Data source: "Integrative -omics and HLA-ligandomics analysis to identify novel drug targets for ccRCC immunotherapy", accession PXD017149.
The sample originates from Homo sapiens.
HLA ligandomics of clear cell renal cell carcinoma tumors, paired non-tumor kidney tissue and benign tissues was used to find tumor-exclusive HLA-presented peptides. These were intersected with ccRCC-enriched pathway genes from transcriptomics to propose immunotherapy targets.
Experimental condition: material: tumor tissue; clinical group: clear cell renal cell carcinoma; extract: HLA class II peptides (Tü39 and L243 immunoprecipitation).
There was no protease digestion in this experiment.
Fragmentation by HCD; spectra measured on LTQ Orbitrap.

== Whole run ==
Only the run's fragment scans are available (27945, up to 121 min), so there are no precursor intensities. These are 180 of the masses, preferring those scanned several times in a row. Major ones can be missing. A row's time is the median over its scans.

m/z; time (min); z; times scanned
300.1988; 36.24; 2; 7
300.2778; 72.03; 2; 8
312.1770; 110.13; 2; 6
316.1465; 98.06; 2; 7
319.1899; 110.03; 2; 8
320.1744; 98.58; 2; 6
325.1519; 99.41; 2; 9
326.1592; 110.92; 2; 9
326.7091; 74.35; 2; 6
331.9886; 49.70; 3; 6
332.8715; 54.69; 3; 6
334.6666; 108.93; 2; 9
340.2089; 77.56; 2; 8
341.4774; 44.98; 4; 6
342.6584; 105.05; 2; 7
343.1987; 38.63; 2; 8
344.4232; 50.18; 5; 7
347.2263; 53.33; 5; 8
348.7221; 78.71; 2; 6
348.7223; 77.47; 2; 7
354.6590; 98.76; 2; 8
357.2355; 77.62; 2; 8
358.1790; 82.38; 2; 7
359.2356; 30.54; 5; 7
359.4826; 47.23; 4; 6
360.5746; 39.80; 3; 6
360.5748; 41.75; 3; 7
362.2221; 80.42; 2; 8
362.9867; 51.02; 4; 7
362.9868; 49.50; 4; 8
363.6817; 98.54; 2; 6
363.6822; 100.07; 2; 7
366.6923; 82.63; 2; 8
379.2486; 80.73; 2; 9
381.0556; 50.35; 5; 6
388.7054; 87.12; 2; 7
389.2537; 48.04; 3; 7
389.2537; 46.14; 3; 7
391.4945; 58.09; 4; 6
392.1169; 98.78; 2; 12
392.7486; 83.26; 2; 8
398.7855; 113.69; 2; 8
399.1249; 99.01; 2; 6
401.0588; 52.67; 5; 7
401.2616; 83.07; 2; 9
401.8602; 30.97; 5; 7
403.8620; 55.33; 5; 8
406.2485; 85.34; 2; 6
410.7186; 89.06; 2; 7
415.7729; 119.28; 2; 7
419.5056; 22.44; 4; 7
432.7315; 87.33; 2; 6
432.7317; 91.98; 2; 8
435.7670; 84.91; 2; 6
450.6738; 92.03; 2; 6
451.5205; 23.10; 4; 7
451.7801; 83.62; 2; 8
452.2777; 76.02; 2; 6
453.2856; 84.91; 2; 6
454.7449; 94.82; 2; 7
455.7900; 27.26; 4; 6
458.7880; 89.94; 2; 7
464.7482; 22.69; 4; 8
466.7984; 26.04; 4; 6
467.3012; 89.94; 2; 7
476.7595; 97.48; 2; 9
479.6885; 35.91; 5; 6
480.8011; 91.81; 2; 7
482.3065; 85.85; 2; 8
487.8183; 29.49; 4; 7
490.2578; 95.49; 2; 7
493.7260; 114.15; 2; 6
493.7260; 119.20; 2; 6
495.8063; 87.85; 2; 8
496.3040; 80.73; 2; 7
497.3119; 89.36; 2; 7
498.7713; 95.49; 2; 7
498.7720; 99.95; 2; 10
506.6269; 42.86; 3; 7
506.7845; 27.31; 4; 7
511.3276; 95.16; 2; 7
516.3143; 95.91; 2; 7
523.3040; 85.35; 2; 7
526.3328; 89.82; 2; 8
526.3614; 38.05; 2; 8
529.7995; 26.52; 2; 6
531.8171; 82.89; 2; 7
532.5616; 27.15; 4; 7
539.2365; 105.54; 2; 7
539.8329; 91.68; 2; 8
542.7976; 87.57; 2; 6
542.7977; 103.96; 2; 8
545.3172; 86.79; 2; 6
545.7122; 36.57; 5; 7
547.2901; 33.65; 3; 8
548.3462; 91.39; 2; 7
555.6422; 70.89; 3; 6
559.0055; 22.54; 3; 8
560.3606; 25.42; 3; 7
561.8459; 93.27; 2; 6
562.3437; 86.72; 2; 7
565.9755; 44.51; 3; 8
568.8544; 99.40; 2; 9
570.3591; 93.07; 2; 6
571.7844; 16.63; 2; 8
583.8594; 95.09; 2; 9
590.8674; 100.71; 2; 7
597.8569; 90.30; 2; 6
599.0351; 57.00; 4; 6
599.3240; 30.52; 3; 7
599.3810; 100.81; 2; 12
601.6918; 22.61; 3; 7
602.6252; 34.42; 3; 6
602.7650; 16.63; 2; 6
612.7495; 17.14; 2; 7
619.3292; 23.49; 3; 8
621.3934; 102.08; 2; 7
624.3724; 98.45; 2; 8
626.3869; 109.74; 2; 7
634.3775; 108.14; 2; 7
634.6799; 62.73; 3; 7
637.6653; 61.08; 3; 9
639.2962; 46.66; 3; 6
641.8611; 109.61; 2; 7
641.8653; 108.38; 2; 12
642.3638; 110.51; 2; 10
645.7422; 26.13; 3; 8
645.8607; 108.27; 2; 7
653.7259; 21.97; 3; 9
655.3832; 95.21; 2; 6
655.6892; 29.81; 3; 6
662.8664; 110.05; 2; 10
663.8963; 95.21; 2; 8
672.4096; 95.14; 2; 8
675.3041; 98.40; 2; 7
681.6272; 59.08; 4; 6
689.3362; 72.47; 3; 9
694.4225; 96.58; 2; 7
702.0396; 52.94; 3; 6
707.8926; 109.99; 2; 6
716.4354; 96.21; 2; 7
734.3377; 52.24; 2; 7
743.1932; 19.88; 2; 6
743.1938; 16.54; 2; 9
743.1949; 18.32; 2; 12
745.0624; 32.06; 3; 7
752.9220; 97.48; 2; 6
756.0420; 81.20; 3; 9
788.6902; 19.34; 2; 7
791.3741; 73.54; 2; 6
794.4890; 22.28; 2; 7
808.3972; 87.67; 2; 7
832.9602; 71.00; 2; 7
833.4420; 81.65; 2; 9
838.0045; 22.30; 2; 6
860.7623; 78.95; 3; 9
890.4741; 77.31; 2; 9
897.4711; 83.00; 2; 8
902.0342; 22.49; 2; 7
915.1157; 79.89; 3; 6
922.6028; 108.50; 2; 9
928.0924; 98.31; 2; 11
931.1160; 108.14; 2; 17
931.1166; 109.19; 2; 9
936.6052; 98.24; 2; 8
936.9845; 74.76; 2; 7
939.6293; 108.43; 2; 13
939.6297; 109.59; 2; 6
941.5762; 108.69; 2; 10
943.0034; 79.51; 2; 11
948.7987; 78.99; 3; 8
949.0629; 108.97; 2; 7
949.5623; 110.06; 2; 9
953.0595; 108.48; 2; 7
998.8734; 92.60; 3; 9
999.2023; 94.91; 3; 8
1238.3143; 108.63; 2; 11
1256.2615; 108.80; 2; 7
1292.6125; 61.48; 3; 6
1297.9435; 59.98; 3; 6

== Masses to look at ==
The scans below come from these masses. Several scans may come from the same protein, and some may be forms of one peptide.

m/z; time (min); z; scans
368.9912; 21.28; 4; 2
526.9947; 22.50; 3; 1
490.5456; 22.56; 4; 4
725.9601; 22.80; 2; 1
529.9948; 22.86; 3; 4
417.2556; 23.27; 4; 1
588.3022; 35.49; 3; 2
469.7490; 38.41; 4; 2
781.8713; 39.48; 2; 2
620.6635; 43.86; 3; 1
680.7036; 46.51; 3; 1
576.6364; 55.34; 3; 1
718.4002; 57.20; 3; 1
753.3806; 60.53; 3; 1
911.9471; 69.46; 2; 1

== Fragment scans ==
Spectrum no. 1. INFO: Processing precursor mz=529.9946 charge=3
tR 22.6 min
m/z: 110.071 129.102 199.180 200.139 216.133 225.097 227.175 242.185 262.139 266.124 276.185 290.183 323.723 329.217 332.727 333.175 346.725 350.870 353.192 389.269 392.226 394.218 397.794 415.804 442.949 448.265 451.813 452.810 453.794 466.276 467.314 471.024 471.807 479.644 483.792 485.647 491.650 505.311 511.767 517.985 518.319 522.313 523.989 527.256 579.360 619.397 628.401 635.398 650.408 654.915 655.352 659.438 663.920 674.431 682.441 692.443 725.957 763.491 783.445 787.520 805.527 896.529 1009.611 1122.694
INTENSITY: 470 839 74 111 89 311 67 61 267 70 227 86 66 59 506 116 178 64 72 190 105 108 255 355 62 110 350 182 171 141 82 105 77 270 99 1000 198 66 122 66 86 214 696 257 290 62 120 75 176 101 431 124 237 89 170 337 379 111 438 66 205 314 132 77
Peak identities:
262.139  y2
333.175  y3
527.256  y5
655.352  y6
783.445  y7
392.226  y7(2+)
896.529  y8
1009.611  y9
505.311  y9(2+)
1122.694  y10
682.441  y12(2+)
725.957  y13(2+)
225.097  b2
353.192  b3
466.276  b4
579.360  b5
290.183  b5(2+)
692.443  b6
346.725  b6(2+)
805.527  b7
467.314  b8(2+)
628.401  b11(2+)
663.920  b12(2+)
448.265  b4-H2O
674.431  b6-H2O
787.520  b7-H2O
619.397  b11-H2O(2+)
654.915  b12-H2O(2+)
523.989  parent-H2O(3+)
199.180  int(II-CO)
200.139  int(AK)
216.133  int(SK)
227.175  int(II)
242.185  int(KI)
266.124  int(GHA)
329.217  int(SKI)
394.218  int(KGHA)
110.071  imm(H)
First choice: HSKIIIIKKGHAKD
Conf.: 99%
Protein: Insulin-like growth factor-binding protein 3 (IGFBP3, P17936)

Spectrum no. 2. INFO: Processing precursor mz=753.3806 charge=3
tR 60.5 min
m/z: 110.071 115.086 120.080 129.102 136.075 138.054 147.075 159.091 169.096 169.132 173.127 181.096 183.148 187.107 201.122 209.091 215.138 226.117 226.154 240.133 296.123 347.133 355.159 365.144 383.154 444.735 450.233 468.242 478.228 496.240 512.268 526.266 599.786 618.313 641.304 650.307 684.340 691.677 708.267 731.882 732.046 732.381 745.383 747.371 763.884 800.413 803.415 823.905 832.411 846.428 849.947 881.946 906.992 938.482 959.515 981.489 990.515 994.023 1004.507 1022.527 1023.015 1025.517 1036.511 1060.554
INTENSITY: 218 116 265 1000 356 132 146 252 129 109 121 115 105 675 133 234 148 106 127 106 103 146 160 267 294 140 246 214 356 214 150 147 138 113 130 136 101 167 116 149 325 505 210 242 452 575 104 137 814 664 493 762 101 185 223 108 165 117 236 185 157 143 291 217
Peak identities:
187.107  y2
745.383  y7
846.428  y8
959.515  y9
1060.554  y10
763.884  y13(2+)
832.411  y14(2+)
881.946  y15(2+)
938.482  y16(2+)
1025.517  y18(2+)
209.091  b2
296.123  b3
383.154  b4
496.240  b5
444.735  b8(2+)
526.266  b9(2+)
599.786  b10(2+)
650.307  b11(2+)
1036.511  b18(2+)
169.096  y2-H2O
731.882  y13-CH4SO(2+)
800.413  y14-CH4SO(2+)
823.905  y14-NH3(2+)
849.947  y15-CH4SO(2+)
365.144  b4-H2O
478.228  b5-H2O
641.304  b11-H2O(2+)
181.096  a2
355.159  a4
468.242  a5
732.046  parent-CH4SO(3+)
747.371  parent-H2O(3+)
173.127  int(SI-CO)
201.122  int(SI)
215.138  int(TI)
110.071  imm(H)
136.075  imm(Y)
732.381  parent-CH4SO(3+) isotope
First choice: (-17.03)-QPSSIVHRYM(+15.99)TITSERSVPA
Conf.: 99%
Protein: EGF-containing fibulin-like extracellular matrix protein 2 (EFEMP2, O95967)

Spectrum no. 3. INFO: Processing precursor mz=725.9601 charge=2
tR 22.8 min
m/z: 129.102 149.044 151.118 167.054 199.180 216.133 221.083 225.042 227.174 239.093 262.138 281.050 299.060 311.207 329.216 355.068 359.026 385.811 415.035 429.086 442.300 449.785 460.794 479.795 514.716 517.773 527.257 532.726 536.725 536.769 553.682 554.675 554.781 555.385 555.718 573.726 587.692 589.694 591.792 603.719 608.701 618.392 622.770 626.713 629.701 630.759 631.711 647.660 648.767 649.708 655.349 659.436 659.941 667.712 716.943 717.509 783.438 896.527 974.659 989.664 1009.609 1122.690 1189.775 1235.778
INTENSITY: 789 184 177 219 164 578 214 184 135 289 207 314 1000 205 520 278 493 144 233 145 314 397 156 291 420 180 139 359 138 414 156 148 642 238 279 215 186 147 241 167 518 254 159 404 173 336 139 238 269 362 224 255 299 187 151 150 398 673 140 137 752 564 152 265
Against scan 1, the neutral mass is about 137.06 Da lighter. Shared peaks include that scan's y2, y5, y6, y7, y8, y9 and y10. Moved by the same mass: that scan's b3 to 216.133 (b2 here), b4 to 329.216 (b3 here), b5 to 442.300 (b4 here), b6 to 555.385 (b5 here).
Peak identities:
262.138  y2
527.257  y5
655.349  y6
783.438  y7
896.527  y8
1009.609  y9
1122.690  y10
1235.778  y11
618.392  y11(2+)
216.133  b2
329.216  b3
442.300  b4
555.385  b5
1189.775  b11
659.436  b12(2+)
311.207  b3-H2O
716.943  parent-H2O(2+)
659.941  b12(2+) isotope
First choice: SKIIIIKKGHAKD
Conf.: 99%
Protein: Insulin-like growth factor-binding protein 3 (IGFBP3, P17936)

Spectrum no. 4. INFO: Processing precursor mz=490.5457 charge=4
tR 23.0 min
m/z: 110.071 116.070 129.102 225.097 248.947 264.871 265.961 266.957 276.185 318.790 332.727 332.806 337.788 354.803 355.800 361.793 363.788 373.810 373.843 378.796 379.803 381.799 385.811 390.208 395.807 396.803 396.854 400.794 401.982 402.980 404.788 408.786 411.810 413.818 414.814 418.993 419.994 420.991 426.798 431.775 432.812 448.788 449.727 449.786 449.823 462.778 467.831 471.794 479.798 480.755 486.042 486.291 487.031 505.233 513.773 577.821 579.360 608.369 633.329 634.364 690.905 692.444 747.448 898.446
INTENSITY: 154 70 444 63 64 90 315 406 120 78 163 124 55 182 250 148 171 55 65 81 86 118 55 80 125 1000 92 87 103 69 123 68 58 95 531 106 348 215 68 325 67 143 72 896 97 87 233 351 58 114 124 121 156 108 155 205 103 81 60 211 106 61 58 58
Compared with scan 1, the neutral mass is about 371.19 Da heavier. Shared peaks include scan 1's b2, b5 and b6. Shifted by that mass, divided by the ion's charge: scan 1's y2 to 633.329 (y5 here), y5 to 898.446 (y8 here), y7(2+) to 577.821 (y10(2+) here), y9(2+) to 690.905 (y12(2+) here).
Peak identities:
390.208  y3
505.233  y4
633.329  y5
898.446  y8
449.727  y8(2+)
513.773  y9(2+)
577.821  y10(2+)
634.364  y11(2+)
690.905  y12(2+)
747.448  y13(2+)
225.097  b2
579.360  b5
692.444  b6
486.042  parent-H2O(4+)
486.291  parent-NH3(4+)
110.071  imm(H)
First choice: HSKIIIIKKGHAKDSQR
Conf.: 99%
Protein: Insulin-like growth factor-binding protein 3 (IGFBP3, P17936)

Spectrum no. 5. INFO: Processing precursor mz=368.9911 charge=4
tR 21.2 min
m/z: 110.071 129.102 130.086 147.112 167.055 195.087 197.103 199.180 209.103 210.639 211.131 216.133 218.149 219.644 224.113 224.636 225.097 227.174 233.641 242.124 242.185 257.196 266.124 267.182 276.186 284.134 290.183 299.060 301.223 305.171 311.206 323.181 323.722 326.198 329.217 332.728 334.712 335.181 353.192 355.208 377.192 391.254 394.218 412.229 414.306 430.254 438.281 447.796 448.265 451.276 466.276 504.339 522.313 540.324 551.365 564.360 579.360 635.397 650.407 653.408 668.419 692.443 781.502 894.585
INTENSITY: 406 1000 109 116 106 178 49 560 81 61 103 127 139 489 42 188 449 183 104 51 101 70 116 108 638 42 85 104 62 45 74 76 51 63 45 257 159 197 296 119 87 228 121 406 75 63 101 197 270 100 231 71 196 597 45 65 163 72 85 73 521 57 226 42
Against scan 1, the neutral mass is about 115.03 Da lighter. Shared peaks include scan 1's b2, b3, b4, b5, b5(2+) and b6. Moved by the same mass: scan 1's y2 to 147.112 (y1 here), y3 to 218.149 (y2 here), y5 to 412.229 (y4 here), y6 to 540.324 (y5 here), y7 to 668.419 (y6 here).
Peak identities:
147.112  y1
218.149  y2
355.208  y3
412.229  y4
540.324  y5
668.419  y6
334.712  y6(2+)
781.502  y7
391.254  y7(2+)
894.585  y8
447.796  y8(2+)
504.339  y9(2+)
225.097  b2
353.192  b3
466.276  b4
233.641  b4(2+)
579.360  b5
290.183  b5(2+)
692.443  b6
129.102  y1-H2O
130.086  y1-NH3
394.218  y4-H2O
326.198  y6-NH3(2+)
335.181  b3-H2O
448.265  b4-H2O
224.636  b4-H2O(2+)
551.365  b10-NH3(2+)
197.103  a2
438.281  a4
195.087  int(GH)
199.180  int(II-CO)
209.103  int(HA)
216.133  int(SK)
227.174  int(II)
242.185  int(KI)
257.196  int(KK)
266.124  int(GHA)
311.206  int(SKI-H2O)
323.181  int(KGH)
329.217  int(SKI)
451.276  int(KKGH)
110.071  imm(H)
First choice: HSKIIIIKKGHAK
Conf.: 99%
Protein: Insulin-like growth factor-binding protein 3 (IGFBP3, P17936)

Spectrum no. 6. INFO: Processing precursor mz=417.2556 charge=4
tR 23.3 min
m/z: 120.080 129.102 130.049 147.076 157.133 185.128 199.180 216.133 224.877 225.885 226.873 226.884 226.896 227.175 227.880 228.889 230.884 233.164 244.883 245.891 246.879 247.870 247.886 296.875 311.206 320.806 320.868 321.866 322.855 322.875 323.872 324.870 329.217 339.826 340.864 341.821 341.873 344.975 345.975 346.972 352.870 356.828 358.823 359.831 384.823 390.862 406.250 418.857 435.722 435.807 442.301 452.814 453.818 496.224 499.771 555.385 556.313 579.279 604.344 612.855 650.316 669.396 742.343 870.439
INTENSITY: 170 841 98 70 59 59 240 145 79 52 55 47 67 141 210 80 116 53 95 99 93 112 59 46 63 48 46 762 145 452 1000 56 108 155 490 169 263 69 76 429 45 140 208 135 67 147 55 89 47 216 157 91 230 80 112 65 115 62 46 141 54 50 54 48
Compared with scan 3, this peptide measures about 215.09 Da heavier. Shared peaks include scan 3's b2, b3, b4 and b5. Moved by the same mass: that scan's y5 to 742.343 (y7 here), y6 to 870.439 (y8 here).
Peak identities:
147.076  y1
742.343  y7
870.439  y8
435.722  y8(2+)
499.771  y9(2+)
556.313  y10(2+)
612.855  y11(2+)
669.396  y12(2+)
216.133  b2
329.217  b3
442.301  b4
555.385  b5
130.049  y1-NH3
604.344  y11-NH3(2+)
311.206  b3-H2O
First choice: SKIIIIKKGHAKDSQ
Conf.: 90%
Protein: Insulin-like growth factor-binding protein 3 (IGFBP3, P17936)

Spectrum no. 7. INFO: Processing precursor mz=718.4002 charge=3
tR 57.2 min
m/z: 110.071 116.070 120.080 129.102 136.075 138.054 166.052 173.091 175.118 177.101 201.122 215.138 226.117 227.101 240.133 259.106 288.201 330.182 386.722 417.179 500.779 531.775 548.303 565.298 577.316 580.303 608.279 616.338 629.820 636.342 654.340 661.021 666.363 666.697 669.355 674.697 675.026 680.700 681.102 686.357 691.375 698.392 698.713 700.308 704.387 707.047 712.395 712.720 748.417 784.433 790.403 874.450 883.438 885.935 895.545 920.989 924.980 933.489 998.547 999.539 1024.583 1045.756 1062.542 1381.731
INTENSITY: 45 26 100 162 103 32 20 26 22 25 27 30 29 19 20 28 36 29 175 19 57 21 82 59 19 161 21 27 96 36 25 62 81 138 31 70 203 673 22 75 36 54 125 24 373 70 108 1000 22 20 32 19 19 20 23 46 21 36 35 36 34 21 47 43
Peak identities:
288.201  y2
616.338  y5
386.722  y6(2+)
500.779  y8(2+)
565.298  y9(2+)
629.820  y10(2+)
920.989  y15(2+)
666.363  y16(3+)
895.545  b7
1024.583  b8
577.316  b9(2+)
1381.731  b11
691.375  b11(2+)
933.489  b15(2+)
924.980  b15-NH3(2+)
712.395  parent-H2O(3+)
712.720  parent-NH3(3+)
666.697  y16(3+) isotope
First choice: RRIQLVEEELDRAQERL
Conf.: 90%
Protein: Tropomyosin beta chain (TPM2, P07951) (or a close relative)

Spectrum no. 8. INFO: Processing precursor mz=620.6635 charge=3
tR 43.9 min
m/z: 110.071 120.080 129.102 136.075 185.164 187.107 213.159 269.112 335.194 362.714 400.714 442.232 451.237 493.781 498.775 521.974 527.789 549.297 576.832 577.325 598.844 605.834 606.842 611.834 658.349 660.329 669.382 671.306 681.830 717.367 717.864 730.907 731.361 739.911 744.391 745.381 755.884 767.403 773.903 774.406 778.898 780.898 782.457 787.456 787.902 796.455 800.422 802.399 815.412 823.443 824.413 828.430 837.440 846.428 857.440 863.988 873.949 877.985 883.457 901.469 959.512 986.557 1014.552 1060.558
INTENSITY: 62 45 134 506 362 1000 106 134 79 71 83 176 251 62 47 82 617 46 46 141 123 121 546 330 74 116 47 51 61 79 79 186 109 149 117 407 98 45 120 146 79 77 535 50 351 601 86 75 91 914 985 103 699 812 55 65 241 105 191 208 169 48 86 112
Relative to scan 2, the neutral mass is about 398.15 Da lighter. The peaks in common include scan 2's y2, y7, y8, y9 and y10. Shifted by that mass, divided by the ion's charge: that scan's b10(2+) to 400.714 (b6(2+) here), b11(2+) to 451.237 (b7(2+) here), b18(2+) to 837.440 (b14(2+) here).
Peak identities:
187.107  y2
658.349  y6
745.381  y7
846.428  y8
959.512  y9
1060.558  y10
755.884  y13(2+)
824.413  y14(2+)
873.949  y15(2+)
213.159  b2
669.382  b5
335.194  b5(2+)
800.422  b6
400.714  b6(2+)
901.469  b7
451.237  b7(2+)
1014.552  b8
744.391  b12(2+)
787.902  b13(2+)
837.440  b14(2+)
815.412  y14-H2O(2+)
883.457  b7-H2O
442.232  b7-H2O(2+)
498.775  b8-H2O(2+)
549.297  b9-H2O(2+)
778.898  b13-H2O(2+)
185.164  a2
986.557  a8
110.071  imm(H)
136.075  imm(Y)
First choice: IVHRYMTITSERSVPA
Conf.: 99%
Protein: EGF-containing fibulin-like extracellular matrix protein 2 (EFEMP2, O95967)

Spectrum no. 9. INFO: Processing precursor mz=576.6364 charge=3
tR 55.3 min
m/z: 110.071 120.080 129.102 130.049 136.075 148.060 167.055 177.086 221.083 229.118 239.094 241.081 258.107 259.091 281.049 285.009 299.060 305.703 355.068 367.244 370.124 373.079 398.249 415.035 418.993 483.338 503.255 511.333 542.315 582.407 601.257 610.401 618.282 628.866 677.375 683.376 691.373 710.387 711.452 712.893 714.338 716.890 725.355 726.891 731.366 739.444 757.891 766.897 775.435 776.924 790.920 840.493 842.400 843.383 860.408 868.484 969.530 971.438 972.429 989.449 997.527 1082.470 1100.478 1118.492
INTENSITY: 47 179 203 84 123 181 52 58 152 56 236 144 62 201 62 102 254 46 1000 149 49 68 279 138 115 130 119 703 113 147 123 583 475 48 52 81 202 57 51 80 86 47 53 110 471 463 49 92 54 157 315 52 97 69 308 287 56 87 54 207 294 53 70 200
Peak identities:
148.060  y1
503.255  y4
618.282  y5
731.366  y6
860.408  y7
989.449  y8
1118.492  y9
398.249  b3
511.333  b4
610.401  b5
305.703  b5(2+)
739.444  b6
868.484  b7
997.527  b8
691.373  b11(2+)
726.891  b12(2+)
790.920  b13(2+)
130.049  y1-H2O
258.107  y2-H2O
259.091  y2-NH3
601.257  y5-NH3
714.338  y6-NH3
842.400  y7-H2O
843.383  y7-NH3
971.438  y8-H2O
972.429  y8-NH3
1100.478  y9-H2O
483.338  a4
582.407  a5
711.452  a6
840.493  a7
969.530  a8
229.118  int(VE)
First choice: RIQLVEEELDRAQE
Conf.: 99%
Protein: Tropomyosin beta chain (TPM2, P07951) (or a close relative)

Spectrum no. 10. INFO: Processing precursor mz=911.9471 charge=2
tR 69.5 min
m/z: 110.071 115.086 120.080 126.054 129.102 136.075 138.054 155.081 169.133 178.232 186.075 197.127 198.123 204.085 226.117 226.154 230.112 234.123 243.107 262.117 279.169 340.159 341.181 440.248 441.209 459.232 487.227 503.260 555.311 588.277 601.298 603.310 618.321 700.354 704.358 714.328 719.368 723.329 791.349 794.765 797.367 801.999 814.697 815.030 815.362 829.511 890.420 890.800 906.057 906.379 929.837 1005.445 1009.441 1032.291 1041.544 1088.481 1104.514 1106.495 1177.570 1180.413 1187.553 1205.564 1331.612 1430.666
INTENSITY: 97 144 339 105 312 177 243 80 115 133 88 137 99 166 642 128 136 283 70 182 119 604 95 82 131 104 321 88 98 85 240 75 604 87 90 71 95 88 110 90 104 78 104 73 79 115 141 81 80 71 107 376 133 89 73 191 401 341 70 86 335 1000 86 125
Peak identities:
279.169  y2
618.321  y5
719.368  y6
197.127  b2
440.248  b4
603.310  b5
704.358  b6
890.420  b8
1005.445  b9
1104.514  b10
1205.564  b11
1430.666  b13
503.260  y4-H2O
601.298  y5-NH3
1187.553  b11-H2O
169.133  a2
1177.570  a11
340.159  int(PQN)
341.181  int(PKD)
441.209  int(TPQN)
487.227  int(PQNF)
120.080  imm(F)
136.075  imm(Y)
First choice: VPKDYTGEDVTPQNFL
Conf.: 99%
Protein: Legumain (LGMN, Q99538)

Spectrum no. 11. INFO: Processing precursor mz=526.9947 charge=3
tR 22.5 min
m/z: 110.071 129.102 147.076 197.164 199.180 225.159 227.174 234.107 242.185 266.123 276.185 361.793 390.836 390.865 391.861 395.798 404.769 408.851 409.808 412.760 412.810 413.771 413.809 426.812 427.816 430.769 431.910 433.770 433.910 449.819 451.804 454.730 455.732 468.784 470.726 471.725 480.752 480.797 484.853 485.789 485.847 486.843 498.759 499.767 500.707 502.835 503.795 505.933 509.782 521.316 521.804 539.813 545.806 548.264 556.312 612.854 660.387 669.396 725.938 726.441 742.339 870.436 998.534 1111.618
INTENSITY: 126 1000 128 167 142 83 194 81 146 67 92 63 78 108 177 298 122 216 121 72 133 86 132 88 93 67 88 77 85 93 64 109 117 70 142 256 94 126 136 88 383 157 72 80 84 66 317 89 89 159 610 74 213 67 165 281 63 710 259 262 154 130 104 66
Relative to scan 6, the neutral mass is about 87.03 Da lighter. Shared peaks include scan 6's y1, y7, y8, y9(2+), y10(2+), y11(2+) and y12(2+). Shifted by that mass: that scan's b3 to 242.185 (b2 here).
Peak identities:
147.076  y1
234.107  y2
548.264  y5
742.339  y7
870.436  y8
998.534  y9
499.767  y9(2+)
1111.618  y10
556.312  y10(2+)
612.854  y11(2+)
669.396  y12(2+)
725.938  y13(2+)
242.185  b2
266.123  y5-NH3(2+)
660.387  y12-H2O(2+)
225.159  b2-NH3
521.316  parent-NH3(3+)
110.071  imm(H)
726.441  y13(2+) isotope
First choice: KIIIIKKGHAKDSQ
Conf.: 99%
Protein: Insulin-like growth factor-binding protein 3 (IGFBP3, P17936)

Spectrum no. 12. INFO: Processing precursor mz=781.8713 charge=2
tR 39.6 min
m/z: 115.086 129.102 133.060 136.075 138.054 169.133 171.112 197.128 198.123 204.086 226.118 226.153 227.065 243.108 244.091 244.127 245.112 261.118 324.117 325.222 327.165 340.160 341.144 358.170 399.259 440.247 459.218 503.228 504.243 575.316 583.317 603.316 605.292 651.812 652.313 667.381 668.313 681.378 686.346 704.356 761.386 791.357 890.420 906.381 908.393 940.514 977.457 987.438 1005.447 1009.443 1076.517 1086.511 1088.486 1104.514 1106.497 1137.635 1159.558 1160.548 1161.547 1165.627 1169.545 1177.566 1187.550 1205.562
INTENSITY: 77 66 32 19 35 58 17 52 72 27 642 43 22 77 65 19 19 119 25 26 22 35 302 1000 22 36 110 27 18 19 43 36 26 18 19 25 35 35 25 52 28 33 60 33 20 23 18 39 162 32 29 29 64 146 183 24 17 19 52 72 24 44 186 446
Against scan 10, the neutral mass is about 260.15 Da lighter. Shared peaks include scan 10's b2, b4, b5, b6, b8, b9, b10 and b11. Moved by the same mass: scan 10's y5 to 358.170 (y3 here), y6 to 459.218 (y4 here).
Peak identities:
133.060  y1
261.118  y2
358.170  y3
459.218  y4
197.128  b2
325.222  b3
440.247  b4
603.316  b5
704.356  b6
761.386  b7
890.420  b8
1005.447  b9
503.228  b9(2+)
1104.514  b10
1205.562  b11
651.812  b12(2+)
243.108  y2-H2O
244.091  y2-NH3
340.160  y3-H2O
341.144  y3-NH3
686.346  b6-H2O
987.438  b9-H2O
1086.511  b10-H2O
1187.550  b11-H2O
169.133  a2
575.316  a5
977.457  a9
1076.517  a10
1177.566  a11
198.123  int(PQ-CO)
226.118  int(PQ)
226.153  int(PK)
244.127  int(KD)
327.165  int(TPQ)
504.243  int(PKDY)
605.292  int(PKDYT)
136.075  imm(Y)
652.313  b12(2+) isotope
First choice: VPKDYTGEDVTPQN
Conf.: 99%
Protein: Legumain (LGMN, Q99538)

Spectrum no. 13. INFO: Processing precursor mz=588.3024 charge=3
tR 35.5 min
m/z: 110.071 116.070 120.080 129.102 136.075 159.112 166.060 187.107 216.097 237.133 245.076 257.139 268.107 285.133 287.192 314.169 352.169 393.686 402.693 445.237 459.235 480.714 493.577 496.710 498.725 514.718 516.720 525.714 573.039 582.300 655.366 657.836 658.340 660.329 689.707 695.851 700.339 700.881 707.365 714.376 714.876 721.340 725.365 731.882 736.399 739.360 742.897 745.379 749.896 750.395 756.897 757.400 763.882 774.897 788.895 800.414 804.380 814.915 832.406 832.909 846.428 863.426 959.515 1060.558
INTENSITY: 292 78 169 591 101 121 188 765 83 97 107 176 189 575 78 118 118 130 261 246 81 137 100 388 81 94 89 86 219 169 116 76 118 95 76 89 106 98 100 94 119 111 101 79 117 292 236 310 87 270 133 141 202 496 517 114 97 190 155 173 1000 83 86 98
Against scan 8, the neutral mass is about 97.08 Da lighter. Shared peaks include that scan's y2, y7, y8, y9 and y10. Moved by the same mass, divided by the ion's charge: that scan's b6(2+) to 352.169 (b5(2+) here), b7 to 804.380 (b6 here), b7(2+) to 402.693 (b6(2+) here), b12(2+) to 695.851 (b11(2+) here), b13(2+) to 739.360 (b12(2+) here).
Peak identities:
187.107  y2
745.379  y7
846.428  y8
959.515  y9
1060.558  y10
763.882  y13(2+)
832.406  y14(2+)
237.133  b2
352.169  b5(2+)
804.380  b6
402.693  b6(2+)
459.235  b7(2+)
695.851  b11(2+)
739.360  b12(2+)
788.895  b13(2+)
731.882  y13-CH4SO(2+)
800.414  y14-CH4SO(2+)
393.686  b6-H2O(2+)
582.300  parent-H2O(3+)
110.071  imm(H)
136.075  imm(Y)
832.909  y14(2+) isotope
First choice: VHRYM(+15.99)TITSERSVPA
Conf.: 99%
Protein: EGF-containing fibulin-like extracellular matrix protein 2 (EFEMP2, O95967)

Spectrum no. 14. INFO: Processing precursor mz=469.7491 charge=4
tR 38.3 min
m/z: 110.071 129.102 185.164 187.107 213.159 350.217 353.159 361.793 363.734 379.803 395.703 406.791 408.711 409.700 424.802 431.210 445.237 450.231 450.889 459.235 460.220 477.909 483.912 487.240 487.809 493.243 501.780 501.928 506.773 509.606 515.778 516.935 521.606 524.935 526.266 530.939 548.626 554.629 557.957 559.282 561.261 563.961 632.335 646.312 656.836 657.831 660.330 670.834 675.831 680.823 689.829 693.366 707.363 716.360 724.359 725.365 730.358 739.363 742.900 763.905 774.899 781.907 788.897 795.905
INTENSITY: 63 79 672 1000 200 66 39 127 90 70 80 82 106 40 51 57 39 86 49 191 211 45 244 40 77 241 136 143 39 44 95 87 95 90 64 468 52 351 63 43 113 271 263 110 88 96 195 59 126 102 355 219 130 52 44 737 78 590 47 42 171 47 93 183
Compared with scan 8, this peptide measures about 16.00 Da heavier. Recurring here: that scan's b2 and y2. Moved by the same mass, divided by the ion's charge: that scan's b6(2+) to 408.711, b7(2+) to 459.235, b13(2+) to 795.905.
Peak identities:
187.107  y2
213.159  b2
350.217  b3
408.711  b6(2+)
459.235  b7(2+)
515.778  b8(2+)
501.928  b12(3+)
795.905  b13(2+)
530.939  b13(3+)
563.961  b14(3+)
450.231  b7-H2O(2+)
506.773  b8-H2O(2+)
185.164  a2
431.210  int(ITSE)
110.071  imm(H)
First choice: IVHRYM(+15.99)TITSERSVPA
Conf.: 99%
Protein: EGF-containing fibulin-like extracellular matrix protein 2 (EFEMP2, O95967)

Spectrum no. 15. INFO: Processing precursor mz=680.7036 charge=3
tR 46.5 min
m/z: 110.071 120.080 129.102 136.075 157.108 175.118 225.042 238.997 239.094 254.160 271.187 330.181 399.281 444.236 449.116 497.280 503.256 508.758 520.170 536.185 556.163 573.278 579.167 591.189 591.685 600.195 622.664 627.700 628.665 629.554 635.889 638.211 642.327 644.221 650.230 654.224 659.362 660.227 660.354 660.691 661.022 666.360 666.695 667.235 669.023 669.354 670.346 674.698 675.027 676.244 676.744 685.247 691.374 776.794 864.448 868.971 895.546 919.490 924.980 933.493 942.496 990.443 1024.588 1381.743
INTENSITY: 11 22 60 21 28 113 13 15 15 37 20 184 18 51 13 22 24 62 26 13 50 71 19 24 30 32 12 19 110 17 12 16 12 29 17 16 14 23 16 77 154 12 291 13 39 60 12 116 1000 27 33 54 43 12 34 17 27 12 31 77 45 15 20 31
Compared with scan 7, this peptide measures about 113.09 Da lighter. Recurring here: scan 7's b7, b8, b11, b11(2+) and b15(2+). Moved by the same mass, divided by the ion's charge: that scan's y5 to 503.256 (y4 here), y6(2+) to 330.181 (y5(2+) here), y8(2+) to 444.236 (y7(2+) here), y9(2+) to 508.758 (y8(2+) here), y10(2+) to 573.278 (y9(2+) here).
Peak identities:
175.118  y1
503.256  y4
659.362  y5
330.181  y5(2+)
444.236  y7(2+)
508.758  y8(2+)
573.278  y9(2+)
864.448  y14(2+)
942.496  y15(2+)
628.665  y15(3+)
157.108  b2(2+)
895.546  b7
1024.588  b8
1381.743  b11
691.374  b11(2+)
868.971  b14(2+)
933.493  b15(2+)
642.327  y5-NH3
924.980  b15-NH3(2+)
674.698  parent-H2O(3+)
675.027  parent-NH3(3+)
First choice: RRIQLVEEELDRAQER
Conf.: 99%
Protein: Tropomyosin beta chain (TPM2, P07951) (or a close relative)

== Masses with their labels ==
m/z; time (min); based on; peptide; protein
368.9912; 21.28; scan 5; HSKIIIIKKGHAK; IGFBP3
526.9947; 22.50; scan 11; KIIIIKKGHAKDSQ; IGFBP3
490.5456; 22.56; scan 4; HSKIIIIKKGHAKDSQR; IGFBP3
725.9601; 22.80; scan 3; SKIIIIKKGHAKD; IGFBP3
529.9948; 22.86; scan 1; HSKIIIIKKGHAKD; IGFBP3
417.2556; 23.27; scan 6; SKIIIIKKGHAKDSQ; IGFBP3
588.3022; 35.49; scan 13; VHRYM(+15.99)TITSERSVPA; EFEMP2
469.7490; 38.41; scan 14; IVHRYM(+15.99)TITSERSVPA; EFEMP2
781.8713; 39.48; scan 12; VPKDYTGEDVTPQN; LGMN
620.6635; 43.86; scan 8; IVHRYMTITSERSVPA; EFEMP2
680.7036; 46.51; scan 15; RRIQLVEEELDRAQER; TPM2 (or a close relative)
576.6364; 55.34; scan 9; RIQLVEEELDRAQE; TPM2 (or a close relative)
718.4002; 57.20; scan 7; RRIQLVEEELDRAQERL; TPM2 (or a close relative)
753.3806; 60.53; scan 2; (-17.03)-QPSSIVHRYM(+15.99)TITSERSVPA; EFEMP2
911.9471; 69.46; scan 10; VPKDYTGEDVTPQNFL; LGMN

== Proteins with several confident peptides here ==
- Scans 1, 3, 4, 5, 6 and 11: 6 peptides of Insulin-like growth factor-binding protein 3 (IGFBP3, P17936). These scans cover residues 169-185 of its 291 residues.
- Scans 2, 8, 13 and 14: 3 peptides of EGF-containing fibulin-like extracellular matrix protein 2 (EFEMP2, O95967). These scans cover residues 339-358 of its 443 residues.
- Scans 7, 9 and 15: 3 peptides of Tropomyosin beta chain (TPM2, P07951). These scans cover residues 90-106 of its 284 residues. Each could also come from a close relative.
- Scans 10 and 12: 2 peptides of Legumain (LGMN, Q99538). These scans cover residues 99-114 of its 433 residues.